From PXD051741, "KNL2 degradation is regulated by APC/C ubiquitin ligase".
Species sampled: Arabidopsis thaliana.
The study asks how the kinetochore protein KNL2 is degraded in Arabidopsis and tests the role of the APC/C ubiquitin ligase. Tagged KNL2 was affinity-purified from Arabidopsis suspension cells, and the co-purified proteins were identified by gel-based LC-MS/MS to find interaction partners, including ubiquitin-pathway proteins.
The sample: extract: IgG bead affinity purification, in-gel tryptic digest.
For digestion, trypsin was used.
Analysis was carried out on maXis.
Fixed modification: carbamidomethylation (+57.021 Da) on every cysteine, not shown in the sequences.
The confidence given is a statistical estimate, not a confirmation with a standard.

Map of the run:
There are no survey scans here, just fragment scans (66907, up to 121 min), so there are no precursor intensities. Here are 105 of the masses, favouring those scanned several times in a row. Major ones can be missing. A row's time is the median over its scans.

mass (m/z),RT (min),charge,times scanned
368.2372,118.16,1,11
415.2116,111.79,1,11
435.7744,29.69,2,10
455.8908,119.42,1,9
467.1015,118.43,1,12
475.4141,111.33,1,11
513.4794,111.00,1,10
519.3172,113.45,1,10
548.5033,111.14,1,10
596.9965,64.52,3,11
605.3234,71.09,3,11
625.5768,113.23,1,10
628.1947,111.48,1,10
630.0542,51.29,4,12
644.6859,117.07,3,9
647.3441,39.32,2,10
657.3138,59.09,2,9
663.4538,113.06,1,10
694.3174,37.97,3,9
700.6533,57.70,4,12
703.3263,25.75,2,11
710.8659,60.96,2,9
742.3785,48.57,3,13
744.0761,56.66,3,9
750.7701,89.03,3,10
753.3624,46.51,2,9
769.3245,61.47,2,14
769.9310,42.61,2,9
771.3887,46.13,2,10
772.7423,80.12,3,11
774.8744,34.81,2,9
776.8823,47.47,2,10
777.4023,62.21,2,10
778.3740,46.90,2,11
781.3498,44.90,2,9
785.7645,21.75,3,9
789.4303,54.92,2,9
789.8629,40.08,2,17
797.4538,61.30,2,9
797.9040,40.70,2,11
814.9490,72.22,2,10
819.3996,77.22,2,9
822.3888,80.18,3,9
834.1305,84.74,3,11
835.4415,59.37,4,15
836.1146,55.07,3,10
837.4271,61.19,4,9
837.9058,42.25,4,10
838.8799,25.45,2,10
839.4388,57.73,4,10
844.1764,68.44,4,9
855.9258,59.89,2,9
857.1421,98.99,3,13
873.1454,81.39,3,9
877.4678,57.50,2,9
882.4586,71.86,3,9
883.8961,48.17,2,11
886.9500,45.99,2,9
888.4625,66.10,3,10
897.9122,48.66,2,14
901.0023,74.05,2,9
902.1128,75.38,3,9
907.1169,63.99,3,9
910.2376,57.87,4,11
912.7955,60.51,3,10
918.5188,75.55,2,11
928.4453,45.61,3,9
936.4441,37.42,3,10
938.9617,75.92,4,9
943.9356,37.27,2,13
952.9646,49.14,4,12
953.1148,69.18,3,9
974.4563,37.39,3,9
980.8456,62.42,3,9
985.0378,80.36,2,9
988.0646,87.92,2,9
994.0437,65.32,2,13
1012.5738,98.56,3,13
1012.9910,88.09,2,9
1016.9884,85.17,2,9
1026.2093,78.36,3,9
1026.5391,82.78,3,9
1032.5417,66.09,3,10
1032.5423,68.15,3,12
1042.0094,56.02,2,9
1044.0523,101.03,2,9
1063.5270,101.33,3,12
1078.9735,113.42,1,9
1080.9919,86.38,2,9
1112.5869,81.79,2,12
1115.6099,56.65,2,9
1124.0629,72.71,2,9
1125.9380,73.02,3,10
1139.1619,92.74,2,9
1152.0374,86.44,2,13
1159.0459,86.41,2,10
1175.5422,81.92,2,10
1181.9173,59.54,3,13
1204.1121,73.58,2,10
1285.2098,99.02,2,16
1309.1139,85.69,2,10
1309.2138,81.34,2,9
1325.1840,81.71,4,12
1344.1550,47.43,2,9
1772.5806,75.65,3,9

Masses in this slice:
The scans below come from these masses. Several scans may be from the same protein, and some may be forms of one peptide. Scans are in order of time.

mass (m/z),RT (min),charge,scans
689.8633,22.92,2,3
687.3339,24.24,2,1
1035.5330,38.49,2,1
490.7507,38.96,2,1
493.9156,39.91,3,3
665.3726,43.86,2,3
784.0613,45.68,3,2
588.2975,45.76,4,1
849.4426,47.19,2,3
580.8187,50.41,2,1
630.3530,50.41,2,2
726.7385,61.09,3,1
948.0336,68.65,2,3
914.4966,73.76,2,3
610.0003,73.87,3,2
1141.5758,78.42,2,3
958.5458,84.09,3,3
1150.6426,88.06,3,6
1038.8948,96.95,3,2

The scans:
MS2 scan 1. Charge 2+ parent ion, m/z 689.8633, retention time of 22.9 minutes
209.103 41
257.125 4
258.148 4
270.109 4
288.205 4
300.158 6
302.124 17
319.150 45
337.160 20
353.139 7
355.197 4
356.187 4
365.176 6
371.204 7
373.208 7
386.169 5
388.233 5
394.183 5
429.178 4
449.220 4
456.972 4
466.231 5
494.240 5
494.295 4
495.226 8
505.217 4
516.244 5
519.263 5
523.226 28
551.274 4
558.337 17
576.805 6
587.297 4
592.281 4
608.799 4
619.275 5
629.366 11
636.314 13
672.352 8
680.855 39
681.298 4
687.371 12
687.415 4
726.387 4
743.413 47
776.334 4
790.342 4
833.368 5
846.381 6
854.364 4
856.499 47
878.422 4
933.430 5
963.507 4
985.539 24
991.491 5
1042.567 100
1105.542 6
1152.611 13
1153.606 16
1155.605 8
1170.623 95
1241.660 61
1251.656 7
Peptide matches: {"HAQGEINAGINVR": "firm, 99%"}
From: T-complex protein 1 subunit delta (CCT4, Q9LV21)
Peak annotations: 209.103 b2, 257.125 int AQG, 300.158 int GEI, 319.150 b3-H2O, 337.160 b3, 371.204 y3-NH3, 386.169 int AQGE, 388.233 y3, 394.183 b4, 505.217 b5-H2O, 523.226 b5, 558.337 y5, 576.805 y11-H2O^2, 619.275 b6-NH3, 629.366 y6, 636.314 b6, 680.855 p-H2O^2, 726.387 y7-NH3, 743.413 y7, 856.499 y8, 878.422 b9, 985.539 y9, 991.491 b10, 1042.567 y10, 1105.542 b11, 1152.611 y11-H2O, 1153.606 y11-NH3, 1170.623 y11, 1241.660 y12

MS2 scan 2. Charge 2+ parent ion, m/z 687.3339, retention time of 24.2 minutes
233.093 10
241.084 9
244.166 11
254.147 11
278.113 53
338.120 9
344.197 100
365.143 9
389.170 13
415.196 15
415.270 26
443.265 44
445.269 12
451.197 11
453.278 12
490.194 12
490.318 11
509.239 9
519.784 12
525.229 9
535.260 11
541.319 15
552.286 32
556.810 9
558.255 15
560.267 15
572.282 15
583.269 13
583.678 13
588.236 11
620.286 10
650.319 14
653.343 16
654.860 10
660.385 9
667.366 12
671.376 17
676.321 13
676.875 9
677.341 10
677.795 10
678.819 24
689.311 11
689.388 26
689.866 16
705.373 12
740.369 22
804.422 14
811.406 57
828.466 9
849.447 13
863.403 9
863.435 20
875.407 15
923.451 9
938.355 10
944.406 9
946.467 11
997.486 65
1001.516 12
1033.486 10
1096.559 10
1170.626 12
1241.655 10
Peptide matches: {"YNVWASTPHGNK": "firm, 99%"}
From: YTH domain-containing family protein (Q9LVM8)
Peak annotations: 278.113 b2, 535.260 y5-NH3, 552.286 y5, 653.343 y6, 678.819 p-NH3^2, 740.369 y7, 811.406 y8, 997.486 y9, 1096.559 y10

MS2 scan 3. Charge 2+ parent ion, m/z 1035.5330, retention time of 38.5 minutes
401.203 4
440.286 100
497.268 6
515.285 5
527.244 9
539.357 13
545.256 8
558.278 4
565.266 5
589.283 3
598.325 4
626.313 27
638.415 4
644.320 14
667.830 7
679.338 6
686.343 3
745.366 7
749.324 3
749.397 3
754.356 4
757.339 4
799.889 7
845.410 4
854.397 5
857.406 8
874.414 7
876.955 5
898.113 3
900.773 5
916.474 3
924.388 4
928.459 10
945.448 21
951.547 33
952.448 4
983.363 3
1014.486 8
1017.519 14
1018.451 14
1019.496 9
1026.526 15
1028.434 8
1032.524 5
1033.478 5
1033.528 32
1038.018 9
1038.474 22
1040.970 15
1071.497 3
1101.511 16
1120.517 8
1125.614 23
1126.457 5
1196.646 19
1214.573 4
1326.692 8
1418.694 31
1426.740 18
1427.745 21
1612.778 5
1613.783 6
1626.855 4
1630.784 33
Peptide matches: {"AVESGTVTEASSPSEVVPPVK": "firm, 99%"}
From: Protein ABC transporter 1, mitochondrial (ABC1, Q9SBB2)
Peak annotations: 401.203 int VTEA, 440.286 y4, 527.244 b6-H2O, 539.357 y5, 545.256 b6, 626.313 b7-H2O, 638.415 y6, 644.320 b7, 745.366 b8, 874.414 b9, 876.955 y18-H2O^2, 945.448 b10, 951.547 y9, 1014.486 b11-H2O, 1026.526 p-H2O^2, 1101.511 b12-H2O, 1125.614 y11, 1196.646 y12, 1426.740 y14, 1427.745 y14 13C, 1612.778 b17-H2O, 1613.783 b17-H2O 13C, 1626.855 y16, 1630.784 b17

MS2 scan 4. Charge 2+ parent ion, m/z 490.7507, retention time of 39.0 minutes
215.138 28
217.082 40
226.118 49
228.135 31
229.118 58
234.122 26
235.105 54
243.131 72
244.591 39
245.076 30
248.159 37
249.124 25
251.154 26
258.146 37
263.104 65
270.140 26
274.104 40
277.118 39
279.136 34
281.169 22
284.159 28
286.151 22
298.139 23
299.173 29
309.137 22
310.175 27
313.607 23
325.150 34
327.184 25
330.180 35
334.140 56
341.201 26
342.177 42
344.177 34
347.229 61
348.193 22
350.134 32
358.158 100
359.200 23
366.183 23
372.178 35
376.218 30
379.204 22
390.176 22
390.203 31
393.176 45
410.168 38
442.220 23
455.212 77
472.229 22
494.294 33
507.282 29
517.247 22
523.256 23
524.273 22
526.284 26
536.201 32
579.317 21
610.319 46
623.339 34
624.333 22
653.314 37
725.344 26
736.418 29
Peptide matches: {"DEIEFVTK": "firm, 98%"}
From: T-complex protein 1 subunit delta (CCT4, Q9LV21)
Peak annotations: 217.082 a2, 245.076 b2, 248.159 y2, 347.229 y3, 358.158 b3, 494.294 y4, 623.339 y5, 736.418 y6

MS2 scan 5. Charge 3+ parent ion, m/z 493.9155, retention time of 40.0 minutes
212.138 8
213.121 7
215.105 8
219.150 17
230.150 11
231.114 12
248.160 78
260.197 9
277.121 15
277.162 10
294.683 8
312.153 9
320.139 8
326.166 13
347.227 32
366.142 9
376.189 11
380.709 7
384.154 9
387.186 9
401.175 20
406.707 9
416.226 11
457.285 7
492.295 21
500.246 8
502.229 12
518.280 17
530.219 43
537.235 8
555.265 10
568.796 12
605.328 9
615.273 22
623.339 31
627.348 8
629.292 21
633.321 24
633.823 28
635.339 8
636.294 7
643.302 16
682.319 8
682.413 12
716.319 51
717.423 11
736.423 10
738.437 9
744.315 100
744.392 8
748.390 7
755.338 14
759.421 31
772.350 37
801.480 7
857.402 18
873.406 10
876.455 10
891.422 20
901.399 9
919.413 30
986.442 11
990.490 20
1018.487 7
Compared with scan 4, the neutral mass is about 499.24 Da heavier. The peaks in common include scan 4's y2, y3, y5 and y6. Shifted by that mass: that scan's b2 to 744.315 (b6 here), b3 to 857.402 (b7 here).
Peptide matches: {"DVERDEIEFVTK": "firm, 99%"}
From: T-complex protein 1 subunit delta (CCT4, Q9LV21)
Peak annotations: 215.105 b2, 230.150 y2-H2O, 248.160 y2, 347.227 y3, 376.189 int EFV, 401.175 int ERD, 500.246 b4, 530.219 int ERDE, 568.796 y9^2, 605.328 y5-H2O, 615.273 b5, 623.339 y5, 633.321 y10^2, 633.823 y10^2 13C, 716.319 a6, 736.423 y6, 744.315 b6, 857.402 b7, 986.442 b8

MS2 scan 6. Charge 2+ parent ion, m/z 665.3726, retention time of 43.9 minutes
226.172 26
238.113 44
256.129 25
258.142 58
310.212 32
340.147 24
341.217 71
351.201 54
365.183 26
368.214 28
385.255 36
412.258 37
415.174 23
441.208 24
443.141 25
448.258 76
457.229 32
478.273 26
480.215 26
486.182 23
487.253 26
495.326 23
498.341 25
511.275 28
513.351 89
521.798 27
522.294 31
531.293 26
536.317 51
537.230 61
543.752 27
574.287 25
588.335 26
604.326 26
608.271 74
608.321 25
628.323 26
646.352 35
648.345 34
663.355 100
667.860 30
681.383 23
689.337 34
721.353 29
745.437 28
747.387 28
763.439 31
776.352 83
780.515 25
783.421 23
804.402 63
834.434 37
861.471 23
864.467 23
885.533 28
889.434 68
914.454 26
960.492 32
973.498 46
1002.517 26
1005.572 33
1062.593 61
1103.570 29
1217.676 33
Peptide matches: {"ILTLLSDEQAAR": "good, 90%"}
From: E3 SUMO-protein ligase SIZ1 (SIZ1, Q680Q4)
Peak annotations: 310.212 b3-H2O, 574.287 y5, 776.352 y7, 889.434 y8, 1002.517 y9, 1103.570 y10

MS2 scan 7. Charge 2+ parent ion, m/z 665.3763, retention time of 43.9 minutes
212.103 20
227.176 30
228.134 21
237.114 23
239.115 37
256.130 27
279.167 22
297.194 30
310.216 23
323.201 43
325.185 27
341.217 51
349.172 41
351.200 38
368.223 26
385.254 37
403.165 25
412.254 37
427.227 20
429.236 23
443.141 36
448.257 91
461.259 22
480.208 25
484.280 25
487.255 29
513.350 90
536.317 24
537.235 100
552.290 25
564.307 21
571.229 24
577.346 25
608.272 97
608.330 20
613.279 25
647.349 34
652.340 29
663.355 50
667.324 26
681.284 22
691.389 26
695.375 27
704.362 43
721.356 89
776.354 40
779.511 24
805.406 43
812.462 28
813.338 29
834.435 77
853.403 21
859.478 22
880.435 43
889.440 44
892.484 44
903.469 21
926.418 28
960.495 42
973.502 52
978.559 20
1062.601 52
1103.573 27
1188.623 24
The same precursor as scan 6 and at about the same time. Recurring here: that scan's y7, y8 and y10.
Peptide matches: {"ILTLLSDEQAAR": "good, 90%"}
From: E3 SUMO-protein ligase SIZ1 (SIZ1, Q680Q4)
Peak annotations: 227.176 b2, 310.216 b3-H2O, 552.290 y10^2, 776.354 y7, 889.440 y8, 1103.573 y10

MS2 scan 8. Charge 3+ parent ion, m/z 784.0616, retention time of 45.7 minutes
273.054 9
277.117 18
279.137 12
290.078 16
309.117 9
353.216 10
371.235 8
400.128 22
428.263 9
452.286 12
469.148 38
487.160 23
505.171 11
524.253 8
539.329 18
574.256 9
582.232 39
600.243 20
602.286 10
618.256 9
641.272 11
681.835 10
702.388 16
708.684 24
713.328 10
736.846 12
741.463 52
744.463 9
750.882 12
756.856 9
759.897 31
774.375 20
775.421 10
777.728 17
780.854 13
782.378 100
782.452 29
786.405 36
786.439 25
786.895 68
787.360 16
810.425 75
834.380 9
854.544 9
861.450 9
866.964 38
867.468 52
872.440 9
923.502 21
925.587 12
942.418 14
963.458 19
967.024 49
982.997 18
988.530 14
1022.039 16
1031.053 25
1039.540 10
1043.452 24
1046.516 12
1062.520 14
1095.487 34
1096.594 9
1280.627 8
Peptide matches: {"ECQSLLTN(+0.98)GIHPTVISDSLHK": "good, 90%"}
From: T-complex protein 1 subunit delta (CCT4, Q9LV21)
Peak annotations: 290.078 b2, 400.128 b3-H2O, 487.160 b4-H2O, 505.171 b4, 600.243 b5-H2O, 618.256 b5, 702.388 y13^2, 713.328 b6-H2O, 750.882 y14-H2O^2, 759.897 y14^2, 810.425 y15^2, 866.964 y16^2, 867.468 y16^2 13C, 923.502 y17^2, 967.024 y18^2, 1022.039 y19-H2O^2, 1031.053 y19^2, 1096.594 y10

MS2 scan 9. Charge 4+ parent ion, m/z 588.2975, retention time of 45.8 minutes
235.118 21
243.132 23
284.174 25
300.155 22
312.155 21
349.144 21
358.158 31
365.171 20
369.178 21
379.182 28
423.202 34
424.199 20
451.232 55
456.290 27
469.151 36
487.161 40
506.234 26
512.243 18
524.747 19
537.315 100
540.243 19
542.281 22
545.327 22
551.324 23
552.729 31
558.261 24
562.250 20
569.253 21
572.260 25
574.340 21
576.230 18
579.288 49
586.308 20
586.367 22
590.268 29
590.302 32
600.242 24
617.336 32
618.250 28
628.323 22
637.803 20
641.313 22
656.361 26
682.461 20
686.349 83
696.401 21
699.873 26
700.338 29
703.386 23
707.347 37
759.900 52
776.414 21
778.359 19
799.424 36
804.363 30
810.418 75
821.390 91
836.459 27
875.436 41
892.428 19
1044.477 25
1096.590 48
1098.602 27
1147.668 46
Same neutral mass as scan 8, at another charge and at about the same time. Recurring here: scan 8's b5, y10, y14^2 and y15^2.
Peptide matches: {"ECQSLLTN(+0.98)GIHPTVISDSLHK": "good, 85%"}
From: T-complex protein 1 subunit delta (CCT4, Q9LV21)
Peak annotations: 284.174 y2, 300.155 y5^2, 487.161 b4-H2O, 600.242 b5-H2O, 617.336 y11^2, 618.250 b5, 686.349 y6, 759.900 y14^2, 799.424 y7, 810.418 y15^2, 1096.590 y10

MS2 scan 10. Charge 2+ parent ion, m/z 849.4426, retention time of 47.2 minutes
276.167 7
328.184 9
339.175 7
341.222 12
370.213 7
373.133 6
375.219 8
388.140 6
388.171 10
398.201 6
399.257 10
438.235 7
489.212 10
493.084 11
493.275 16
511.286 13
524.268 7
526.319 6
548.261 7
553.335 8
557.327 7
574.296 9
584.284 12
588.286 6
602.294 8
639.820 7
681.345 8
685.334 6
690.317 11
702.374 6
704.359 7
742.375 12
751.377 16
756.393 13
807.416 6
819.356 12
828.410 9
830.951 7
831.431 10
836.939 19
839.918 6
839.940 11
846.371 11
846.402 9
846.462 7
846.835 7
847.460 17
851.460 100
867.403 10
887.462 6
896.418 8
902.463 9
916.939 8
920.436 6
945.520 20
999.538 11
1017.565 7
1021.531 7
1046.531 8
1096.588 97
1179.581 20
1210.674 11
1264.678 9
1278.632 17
Peptide matches: {"TLNCLPIANIEHFR": "good, 90%"}
From: T-complex protein 1 subunit delta (CCT4, Q9LV21)
Peak annotations: 489.212 b4, 584.284 b5-H2O, 588.286 y4, 602.294 b5, 742.375 y12^2, 999.538 y8, 1096.588 y9

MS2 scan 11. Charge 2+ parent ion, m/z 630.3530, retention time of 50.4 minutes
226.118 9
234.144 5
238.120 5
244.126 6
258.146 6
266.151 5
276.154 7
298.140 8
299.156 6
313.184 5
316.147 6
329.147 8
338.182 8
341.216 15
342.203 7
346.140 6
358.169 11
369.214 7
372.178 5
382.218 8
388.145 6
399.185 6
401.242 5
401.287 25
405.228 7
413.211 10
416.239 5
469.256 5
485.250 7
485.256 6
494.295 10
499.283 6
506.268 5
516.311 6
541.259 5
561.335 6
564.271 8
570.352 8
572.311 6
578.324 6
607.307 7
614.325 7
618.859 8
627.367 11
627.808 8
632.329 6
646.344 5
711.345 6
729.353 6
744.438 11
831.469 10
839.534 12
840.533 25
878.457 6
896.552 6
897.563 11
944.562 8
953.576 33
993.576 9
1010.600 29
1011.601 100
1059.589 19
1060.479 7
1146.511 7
Peptide matches: {"VTDLSLHYLAK": "fair, 80%"}
From: T-complex protein 1 subunit delta (CCT4, Q9LV21), if the peptide is right
Peak annotations: 298.140 b3-H2O, 316.147 b3, 416.239 y7^2, 494.295 y4, 614.325 y5-NH3, 744.438 y6, 831.469 y7, 944.562 y8, 1059.589 y9

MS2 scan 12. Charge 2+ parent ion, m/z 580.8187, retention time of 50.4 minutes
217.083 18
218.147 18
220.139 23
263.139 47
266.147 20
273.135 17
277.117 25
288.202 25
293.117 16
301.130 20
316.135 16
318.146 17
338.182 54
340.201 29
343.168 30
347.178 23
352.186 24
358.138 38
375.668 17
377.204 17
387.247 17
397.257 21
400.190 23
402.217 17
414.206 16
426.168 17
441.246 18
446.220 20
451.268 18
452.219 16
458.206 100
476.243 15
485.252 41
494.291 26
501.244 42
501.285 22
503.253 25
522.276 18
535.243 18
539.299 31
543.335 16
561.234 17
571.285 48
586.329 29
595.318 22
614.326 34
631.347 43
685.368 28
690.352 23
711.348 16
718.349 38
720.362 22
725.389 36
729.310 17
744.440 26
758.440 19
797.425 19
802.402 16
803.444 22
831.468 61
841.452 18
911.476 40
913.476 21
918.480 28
Peptide matches: {"TDLSLHYLAK": "fair, 75%"}
From: T-complex protein 1 subunit delta (CCT4, Q9LV21), if the peptide is right
Peak annotations: 217.083 b2, 218.147 y2, 494.291 y4, 614.326 y5-NH3, 631.347 y5, 744.440 y6, 831.468 y7

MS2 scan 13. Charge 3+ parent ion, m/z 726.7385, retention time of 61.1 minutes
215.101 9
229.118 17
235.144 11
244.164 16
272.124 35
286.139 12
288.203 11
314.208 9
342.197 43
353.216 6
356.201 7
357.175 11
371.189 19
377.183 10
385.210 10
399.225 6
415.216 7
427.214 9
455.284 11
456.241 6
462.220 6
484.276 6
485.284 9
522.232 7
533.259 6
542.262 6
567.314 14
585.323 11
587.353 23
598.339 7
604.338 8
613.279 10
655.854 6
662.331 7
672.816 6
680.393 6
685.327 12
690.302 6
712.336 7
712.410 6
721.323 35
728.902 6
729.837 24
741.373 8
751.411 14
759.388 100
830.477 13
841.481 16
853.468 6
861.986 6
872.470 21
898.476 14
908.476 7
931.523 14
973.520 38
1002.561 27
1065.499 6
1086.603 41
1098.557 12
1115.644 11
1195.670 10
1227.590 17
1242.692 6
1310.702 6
Peptide matches: {"AVDAVLSVIDPEKPEIVDLR": "good, 90%"}
From: T-complex protein 1 subunit delta (CCT4, Q9LV21)
Peak annotations: 286.139 b3, 288.203 y2, 357.175 b4, 456.241 b5, 485.284 y8^2, 598.339 y10^2, 655.854 y11^2, 841.481 y7, 853.468 y15-NH3^2, 861.986 y15^2, 1002.561 b19^2, 1195.670 y10, 1310.702 y11

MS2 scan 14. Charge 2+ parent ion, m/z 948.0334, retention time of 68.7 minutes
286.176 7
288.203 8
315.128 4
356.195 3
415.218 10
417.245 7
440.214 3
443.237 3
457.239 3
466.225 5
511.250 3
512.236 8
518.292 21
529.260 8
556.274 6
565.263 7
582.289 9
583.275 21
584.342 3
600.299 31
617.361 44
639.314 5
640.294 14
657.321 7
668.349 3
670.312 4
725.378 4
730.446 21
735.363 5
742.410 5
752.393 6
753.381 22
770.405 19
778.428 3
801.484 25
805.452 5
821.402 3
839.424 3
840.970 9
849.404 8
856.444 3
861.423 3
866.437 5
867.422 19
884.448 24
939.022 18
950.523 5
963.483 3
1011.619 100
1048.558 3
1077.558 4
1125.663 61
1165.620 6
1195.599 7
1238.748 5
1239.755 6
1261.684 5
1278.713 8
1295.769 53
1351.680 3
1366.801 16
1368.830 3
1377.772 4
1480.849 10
Peptide matches: {"TLAENAGLNPIAIVTELR": "firm, 99%"}
From: T-complex protein 1 subunit delta (CCT4, Q9LV21)
Peak annotations: 286.176 b3, 288.203 y2, 315.128 int AEN, 356.195 int NAGL, 415.218 b4, 417.245 y3, 511.250 b5-H2O, 512.236 b5-NH3, 518.292 y4, 529.260 b5, 582.289 b6-H2O, 583.275 b6-NH3, 600.299 b6, 617.361 y5, 639.314 b7-H2O, 640.294 b7-NH3, 657.321 b7, 730.446 y6, 742.410 a8, 752.393 b8-H2O, 753.381 b8-NH3, 770.405 b8, 801.484 y7, 805.452 y15^2, 840.970 y16^2, 866.437 b9-H2O, 867.422 b9-NH3, 884.448 b9, 939.022 p-H2O^2, 963.483 b10-H2O, 1011.619 y9, 1077.558 b11-NH3, 1125.663 y10, 1165.620 b12, 1238.748 y11, 1239.755 y11 13C, 1261.684 b13-NH3, 1278.713 b13, 1295.769 y12, 1366.801 y13, 1377.772 b14, 1480.849 y14

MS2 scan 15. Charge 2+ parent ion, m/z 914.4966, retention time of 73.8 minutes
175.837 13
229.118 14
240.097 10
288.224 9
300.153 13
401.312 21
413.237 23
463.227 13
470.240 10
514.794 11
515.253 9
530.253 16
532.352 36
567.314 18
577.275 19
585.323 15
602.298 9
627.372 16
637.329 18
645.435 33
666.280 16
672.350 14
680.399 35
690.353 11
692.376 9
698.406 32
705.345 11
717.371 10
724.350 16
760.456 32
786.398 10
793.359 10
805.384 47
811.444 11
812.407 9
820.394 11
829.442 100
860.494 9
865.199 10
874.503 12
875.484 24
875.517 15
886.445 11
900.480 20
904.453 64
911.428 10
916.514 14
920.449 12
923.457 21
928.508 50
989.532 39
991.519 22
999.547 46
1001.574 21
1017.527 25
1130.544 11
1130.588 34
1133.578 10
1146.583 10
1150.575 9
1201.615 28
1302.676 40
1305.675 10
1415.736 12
Peptide matches: {"AIDILTAMAVPVELTDR": "firm, 99%"}
From: T-complex protein 1 subunit delta (CCT4, Q9LV21)
Peak annotations: 300.153 b3, 413.237 b4, 627.372 b6, 680.399 b7-H2O, 698.406 b7, 811.444 b8-H2O, 812.407 y7-NH3, 829.442 b8, 900.480 b9, 928.508 y8, 999.547 b10, 1130.588 y10, 1201.615 y11, 1302.676 y12, 1415.736 y13

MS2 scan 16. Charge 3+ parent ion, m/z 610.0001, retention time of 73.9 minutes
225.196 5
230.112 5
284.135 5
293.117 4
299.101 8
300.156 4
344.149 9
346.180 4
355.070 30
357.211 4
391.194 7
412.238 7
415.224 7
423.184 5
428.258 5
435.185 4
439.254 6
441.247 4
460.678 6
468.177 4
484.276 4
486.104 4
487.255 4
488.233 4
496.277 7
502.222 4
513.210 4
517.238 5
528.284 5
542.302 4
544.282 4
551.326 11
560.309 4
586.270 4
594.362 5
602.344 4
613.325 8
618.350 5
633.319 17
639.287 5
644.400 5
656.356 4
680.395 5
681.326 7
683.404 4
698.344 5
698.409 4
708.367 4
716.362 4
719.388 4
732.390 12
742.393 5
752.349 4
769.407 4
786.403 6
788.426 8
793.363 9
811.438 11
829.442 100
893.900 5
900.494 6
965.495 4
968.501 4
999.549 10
Same neutral mass as scan 15, in a different charge state and at about the same time. The peaks in common include scan 15's b3, b7, b8, b9 and b10.
Peptide matches: {"AIDILTAMAVPVELTDR": "firm, 99%"}
From: T-complex protein 1 subunit delta (CCT4, Q9LV21)
Peak annotations: 300.156 b3, 391.194 y3, 415.224 y7^2, 439.254 int PVEL, 487.255 y4-NH3, 633.319 y5, 680.395 b7-H2O, 698.409 b7, 732.390 y6, 811.438 b8-H2O, 829.442 b8, 900.494 b9, 999.549 b10

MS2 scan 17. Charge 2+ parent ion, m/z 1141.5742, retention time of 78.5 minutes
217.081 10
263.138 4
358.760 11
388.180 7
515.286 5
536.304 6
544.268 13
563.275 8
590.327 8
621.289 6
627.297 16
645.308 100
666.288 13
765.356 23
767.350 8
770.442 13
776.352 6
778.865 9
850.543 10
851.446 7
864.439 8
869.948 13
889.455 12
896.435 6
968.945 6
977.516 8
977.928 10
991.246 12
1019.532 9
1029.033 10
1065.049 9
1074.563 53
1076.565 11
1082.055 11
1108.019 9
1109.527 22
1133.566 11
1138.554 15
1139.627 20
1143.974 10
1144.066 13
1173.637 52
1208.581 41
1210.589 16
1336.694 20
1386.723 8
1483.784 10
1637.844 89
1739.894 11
Peptide matches: {"DLLSDTPGFYVPLVVDETSSK": "firm, 99%"}
From: Protein ABC transporter 1, mitochondrial (ABC1, Q9SBB2)
Peak annotations: 217.081 int DT, 263.138 int YV, 544.268 b5, 627.297 b6-H2O, 645.308 b6, 666.288 y6, 765.356 y7, 864.439 y8, 869.948 y16^2, 977.516 y9, 1074.563 y10, 1109.527 b10, 1173.637 y11, 1208.581 b11, 1336.694 y12, 1483.784 y13, 1637.844 y15

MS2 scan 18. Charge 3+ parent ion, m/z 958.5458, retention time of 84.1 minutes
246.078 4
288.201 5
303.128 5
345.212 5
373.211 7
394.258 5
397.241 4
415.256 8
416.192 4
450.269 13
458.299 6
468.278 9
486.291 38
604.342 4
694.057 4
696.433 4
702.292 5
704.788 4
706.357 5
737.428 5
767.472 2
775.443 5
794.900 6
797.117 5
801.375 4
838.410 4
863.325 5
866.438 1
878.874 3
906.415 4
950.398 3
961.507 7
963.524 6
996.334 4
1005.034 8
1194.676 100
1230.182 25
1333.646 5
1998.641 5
Peptide matches: {"STLLAPLAVDAVLSVIDPEKPEIVDLR": "tentative, 60%"}
From: T-complex protein 1 subunit delta (CCT4, Q9LV21), if the peptide is right
Peak annotations: 288.201 y2, 397.241 b4-H2O, 415.256 b4, 458.299 a5, 468.278 b5-H2O, 486.291 b5, 696.433 b7, 767.472 b8, 1194.676 y22^2, 1230.182 y23^2

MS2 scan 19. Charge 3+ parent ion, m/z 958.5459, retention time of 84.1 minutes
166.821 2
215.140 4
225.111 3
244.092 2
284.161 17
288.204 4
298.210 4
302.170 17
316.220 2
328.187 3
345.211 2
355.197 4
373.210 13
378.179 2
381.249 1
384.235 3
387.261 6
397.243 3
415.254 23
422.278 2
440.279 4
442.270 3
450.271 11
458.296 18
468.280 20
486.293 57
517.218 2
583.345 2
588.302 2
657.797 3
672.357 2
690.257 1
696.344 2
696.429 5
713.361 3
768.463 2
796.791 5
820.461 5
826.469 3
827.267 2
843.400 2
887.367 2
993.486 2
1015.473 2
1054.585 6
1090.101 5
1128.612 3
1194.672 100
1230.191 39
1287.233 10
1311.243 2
Peptide matches: {"STLLAPLAVDAVLSVIDPEKPEIVDLR": "tentative, 60%"}
From: T-complex protein 1 subunit delta (CCT4, Q9LV21), if the peptide is right
Peak annotations: 215.140 int TL, 284.161 b3-H2O, 288.204 y2, 298.210 int LLA, 302.170 b3, 328.187 int VID, 355.197 int PEK, 381.249 int PLAV, 387.261 a4, 397.243 b4-H2O, 415.254 b4, 458.296 a5, 468.280 b5-H2O, 486.293 b5, 583.345 b6, 696.429 b7, 1194.672 y22^2, 1230.191 y23^2

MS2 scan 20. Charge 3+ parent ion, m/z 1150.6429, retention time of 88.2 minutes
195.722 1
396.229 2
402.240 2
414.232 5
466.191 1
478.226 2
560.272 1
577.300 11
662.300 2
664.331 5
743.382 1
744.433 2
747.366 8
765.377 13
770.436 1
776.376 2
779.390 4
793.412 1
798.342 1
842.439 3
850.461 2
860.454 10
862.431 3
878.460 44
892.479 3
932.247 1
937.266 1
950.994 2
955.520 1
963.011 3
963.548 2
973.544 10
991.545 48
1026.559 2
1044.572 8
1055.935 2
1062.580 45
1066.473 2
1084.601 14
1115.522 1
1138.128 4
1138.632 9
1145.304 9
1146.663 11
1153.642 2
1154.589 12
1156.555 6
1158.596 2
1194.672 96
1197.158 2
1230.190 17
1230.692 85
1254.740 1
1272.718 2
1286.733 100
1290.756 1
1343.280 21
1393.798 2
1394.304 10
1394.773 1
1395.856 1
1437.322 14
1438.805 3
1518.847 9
Peptide matches: {"VVSQYSTLLAPLAVDAVLSVIDPEKPEIVDLR": "good, 90%"}
From: T-complex protein 1 subunit delta (CCT4, Q9LV21)
Peak annotations: 414.232 b4, 466.191 int SQYS, 478.226 int VSQY, 560.272 b5-NH3, 577.300 b5, 664.331 b6, 747.366 b7-H2O, 765.377 b7, 850.461 a8, 860.454 b8-H2O, 878.460 b8, 963.548 a9, 991.545 b9, 1044.572 b10-H2O, 1062.580 b10, 1084.601 y30^3, 1194.672 y22^2, 1230.190 y23^2, 1272.718 b12, 1286.733 y24^2, 1343.280 y25^2, 1393.798 y26^2, 1437.322 y27^2, 1518.847 y28^2

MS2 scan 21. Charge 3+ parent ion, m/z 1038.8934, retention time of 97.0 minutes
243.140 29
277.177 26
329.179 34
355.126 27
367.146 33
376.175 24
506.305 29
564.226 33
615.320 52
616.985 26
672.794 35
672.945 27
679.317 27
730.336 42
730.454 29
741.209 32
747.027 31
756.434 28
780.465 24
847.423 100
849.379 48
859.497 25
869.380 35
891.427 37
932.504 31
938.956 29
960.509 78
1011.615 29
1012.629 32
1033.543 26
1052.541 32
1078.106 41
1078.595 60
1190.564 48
Peptide matches: {"SFAEALEVIPYTLAENAGLNPIAIVTELR": "tentative, 60%"}
From: T-complex protein 1 subunit delta (CCT4, Q9LV21), if the peptide is right
Peak annotations: 506.305 y9^2, 730.336 b7-H2O, 730.454 y6, 847.423 b8, 960.509 b9, 1011.615 y9, 1078.106 y20^2

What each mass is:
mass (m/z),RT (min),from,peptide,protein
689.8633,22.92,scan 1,HAQGEINAGINVR,CCT4
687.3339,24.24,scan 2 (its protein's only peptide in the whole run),YNVWASTPHGNK,YTH domain-containing family protein (Q9LVM8) (rests on one peptide)
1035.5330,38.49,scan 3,AVESGTVTEASSPSEVVPPVK,ABC1
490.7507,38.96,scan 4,DEIEFVTK,CCT4
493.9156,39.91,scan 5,DVERDEIEFVTK,CCT4
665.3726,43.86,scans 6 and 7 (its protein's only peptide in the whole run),ILTLLSDEQAAR,SIZ1 (rests on one peptide)
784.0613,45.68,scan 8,ECQSLLTN(+0.98)GIHPTVISDSLHK,CCT4
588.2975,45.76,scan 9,ECQSLLTN(+0.98)GIHPTVISDSLHK,CCT4
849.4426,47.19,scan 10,TLNCLPIANIEHFR,CCT4
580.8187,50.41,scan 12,TDLSLHYLAK (uncertain),"CCT4, if the peptide is right"
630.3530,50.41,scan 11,VTDLSLHYLAK (uncertain),"CCT4, if the peptide is right"
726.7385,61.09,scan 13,AVDAVLSVIDPEKPEIVDLR,CCT4
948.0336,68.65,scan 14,TLAENAGLNPIAIVTELR,CCT4
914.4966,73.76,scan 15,AIDILTAMAVPVELTDR,CCT4
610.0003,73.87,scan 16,AIDILTAMAVPVELTDR,CCT4
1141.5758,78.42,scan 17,DLLSDTPGFYVPLVVDETSSK,ABC1
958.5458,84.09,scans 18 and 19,STLLAPLAVDAVLSVIDPEKPEIVDLR (uncertain),"CCT4, if the peptide is right"
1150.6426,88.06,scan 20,VVSQYSTLLAPLAVDAVLSVIDPEKPEIVDLR,CCT4
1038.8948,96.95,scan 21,SFAEALEVIPYTLAENAGLNPIAIVTELR (uncertain),"CCT4, if the peptide is right"

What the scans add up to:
- Scans 1, 4, 5, 8, 9, 10, 13, 14, 15, 16 and 20: 9 peptides of T-complex protein 1 subunit delta (CCT4, Q9LV21). These scans cover residues 115-135, 140-156, 171-202, 325-350, 461-478 and 481-493 of its 536 residues. Scans 11, 12, 18, 19 and 21 may belong here too.
- Scans 3 and 17: 2 peptides of Protein ABC transporter 1, mitochondrial (ABC1, Q9SBB2). These scans cover residues 143-163 and 385-405 of its 623 residues.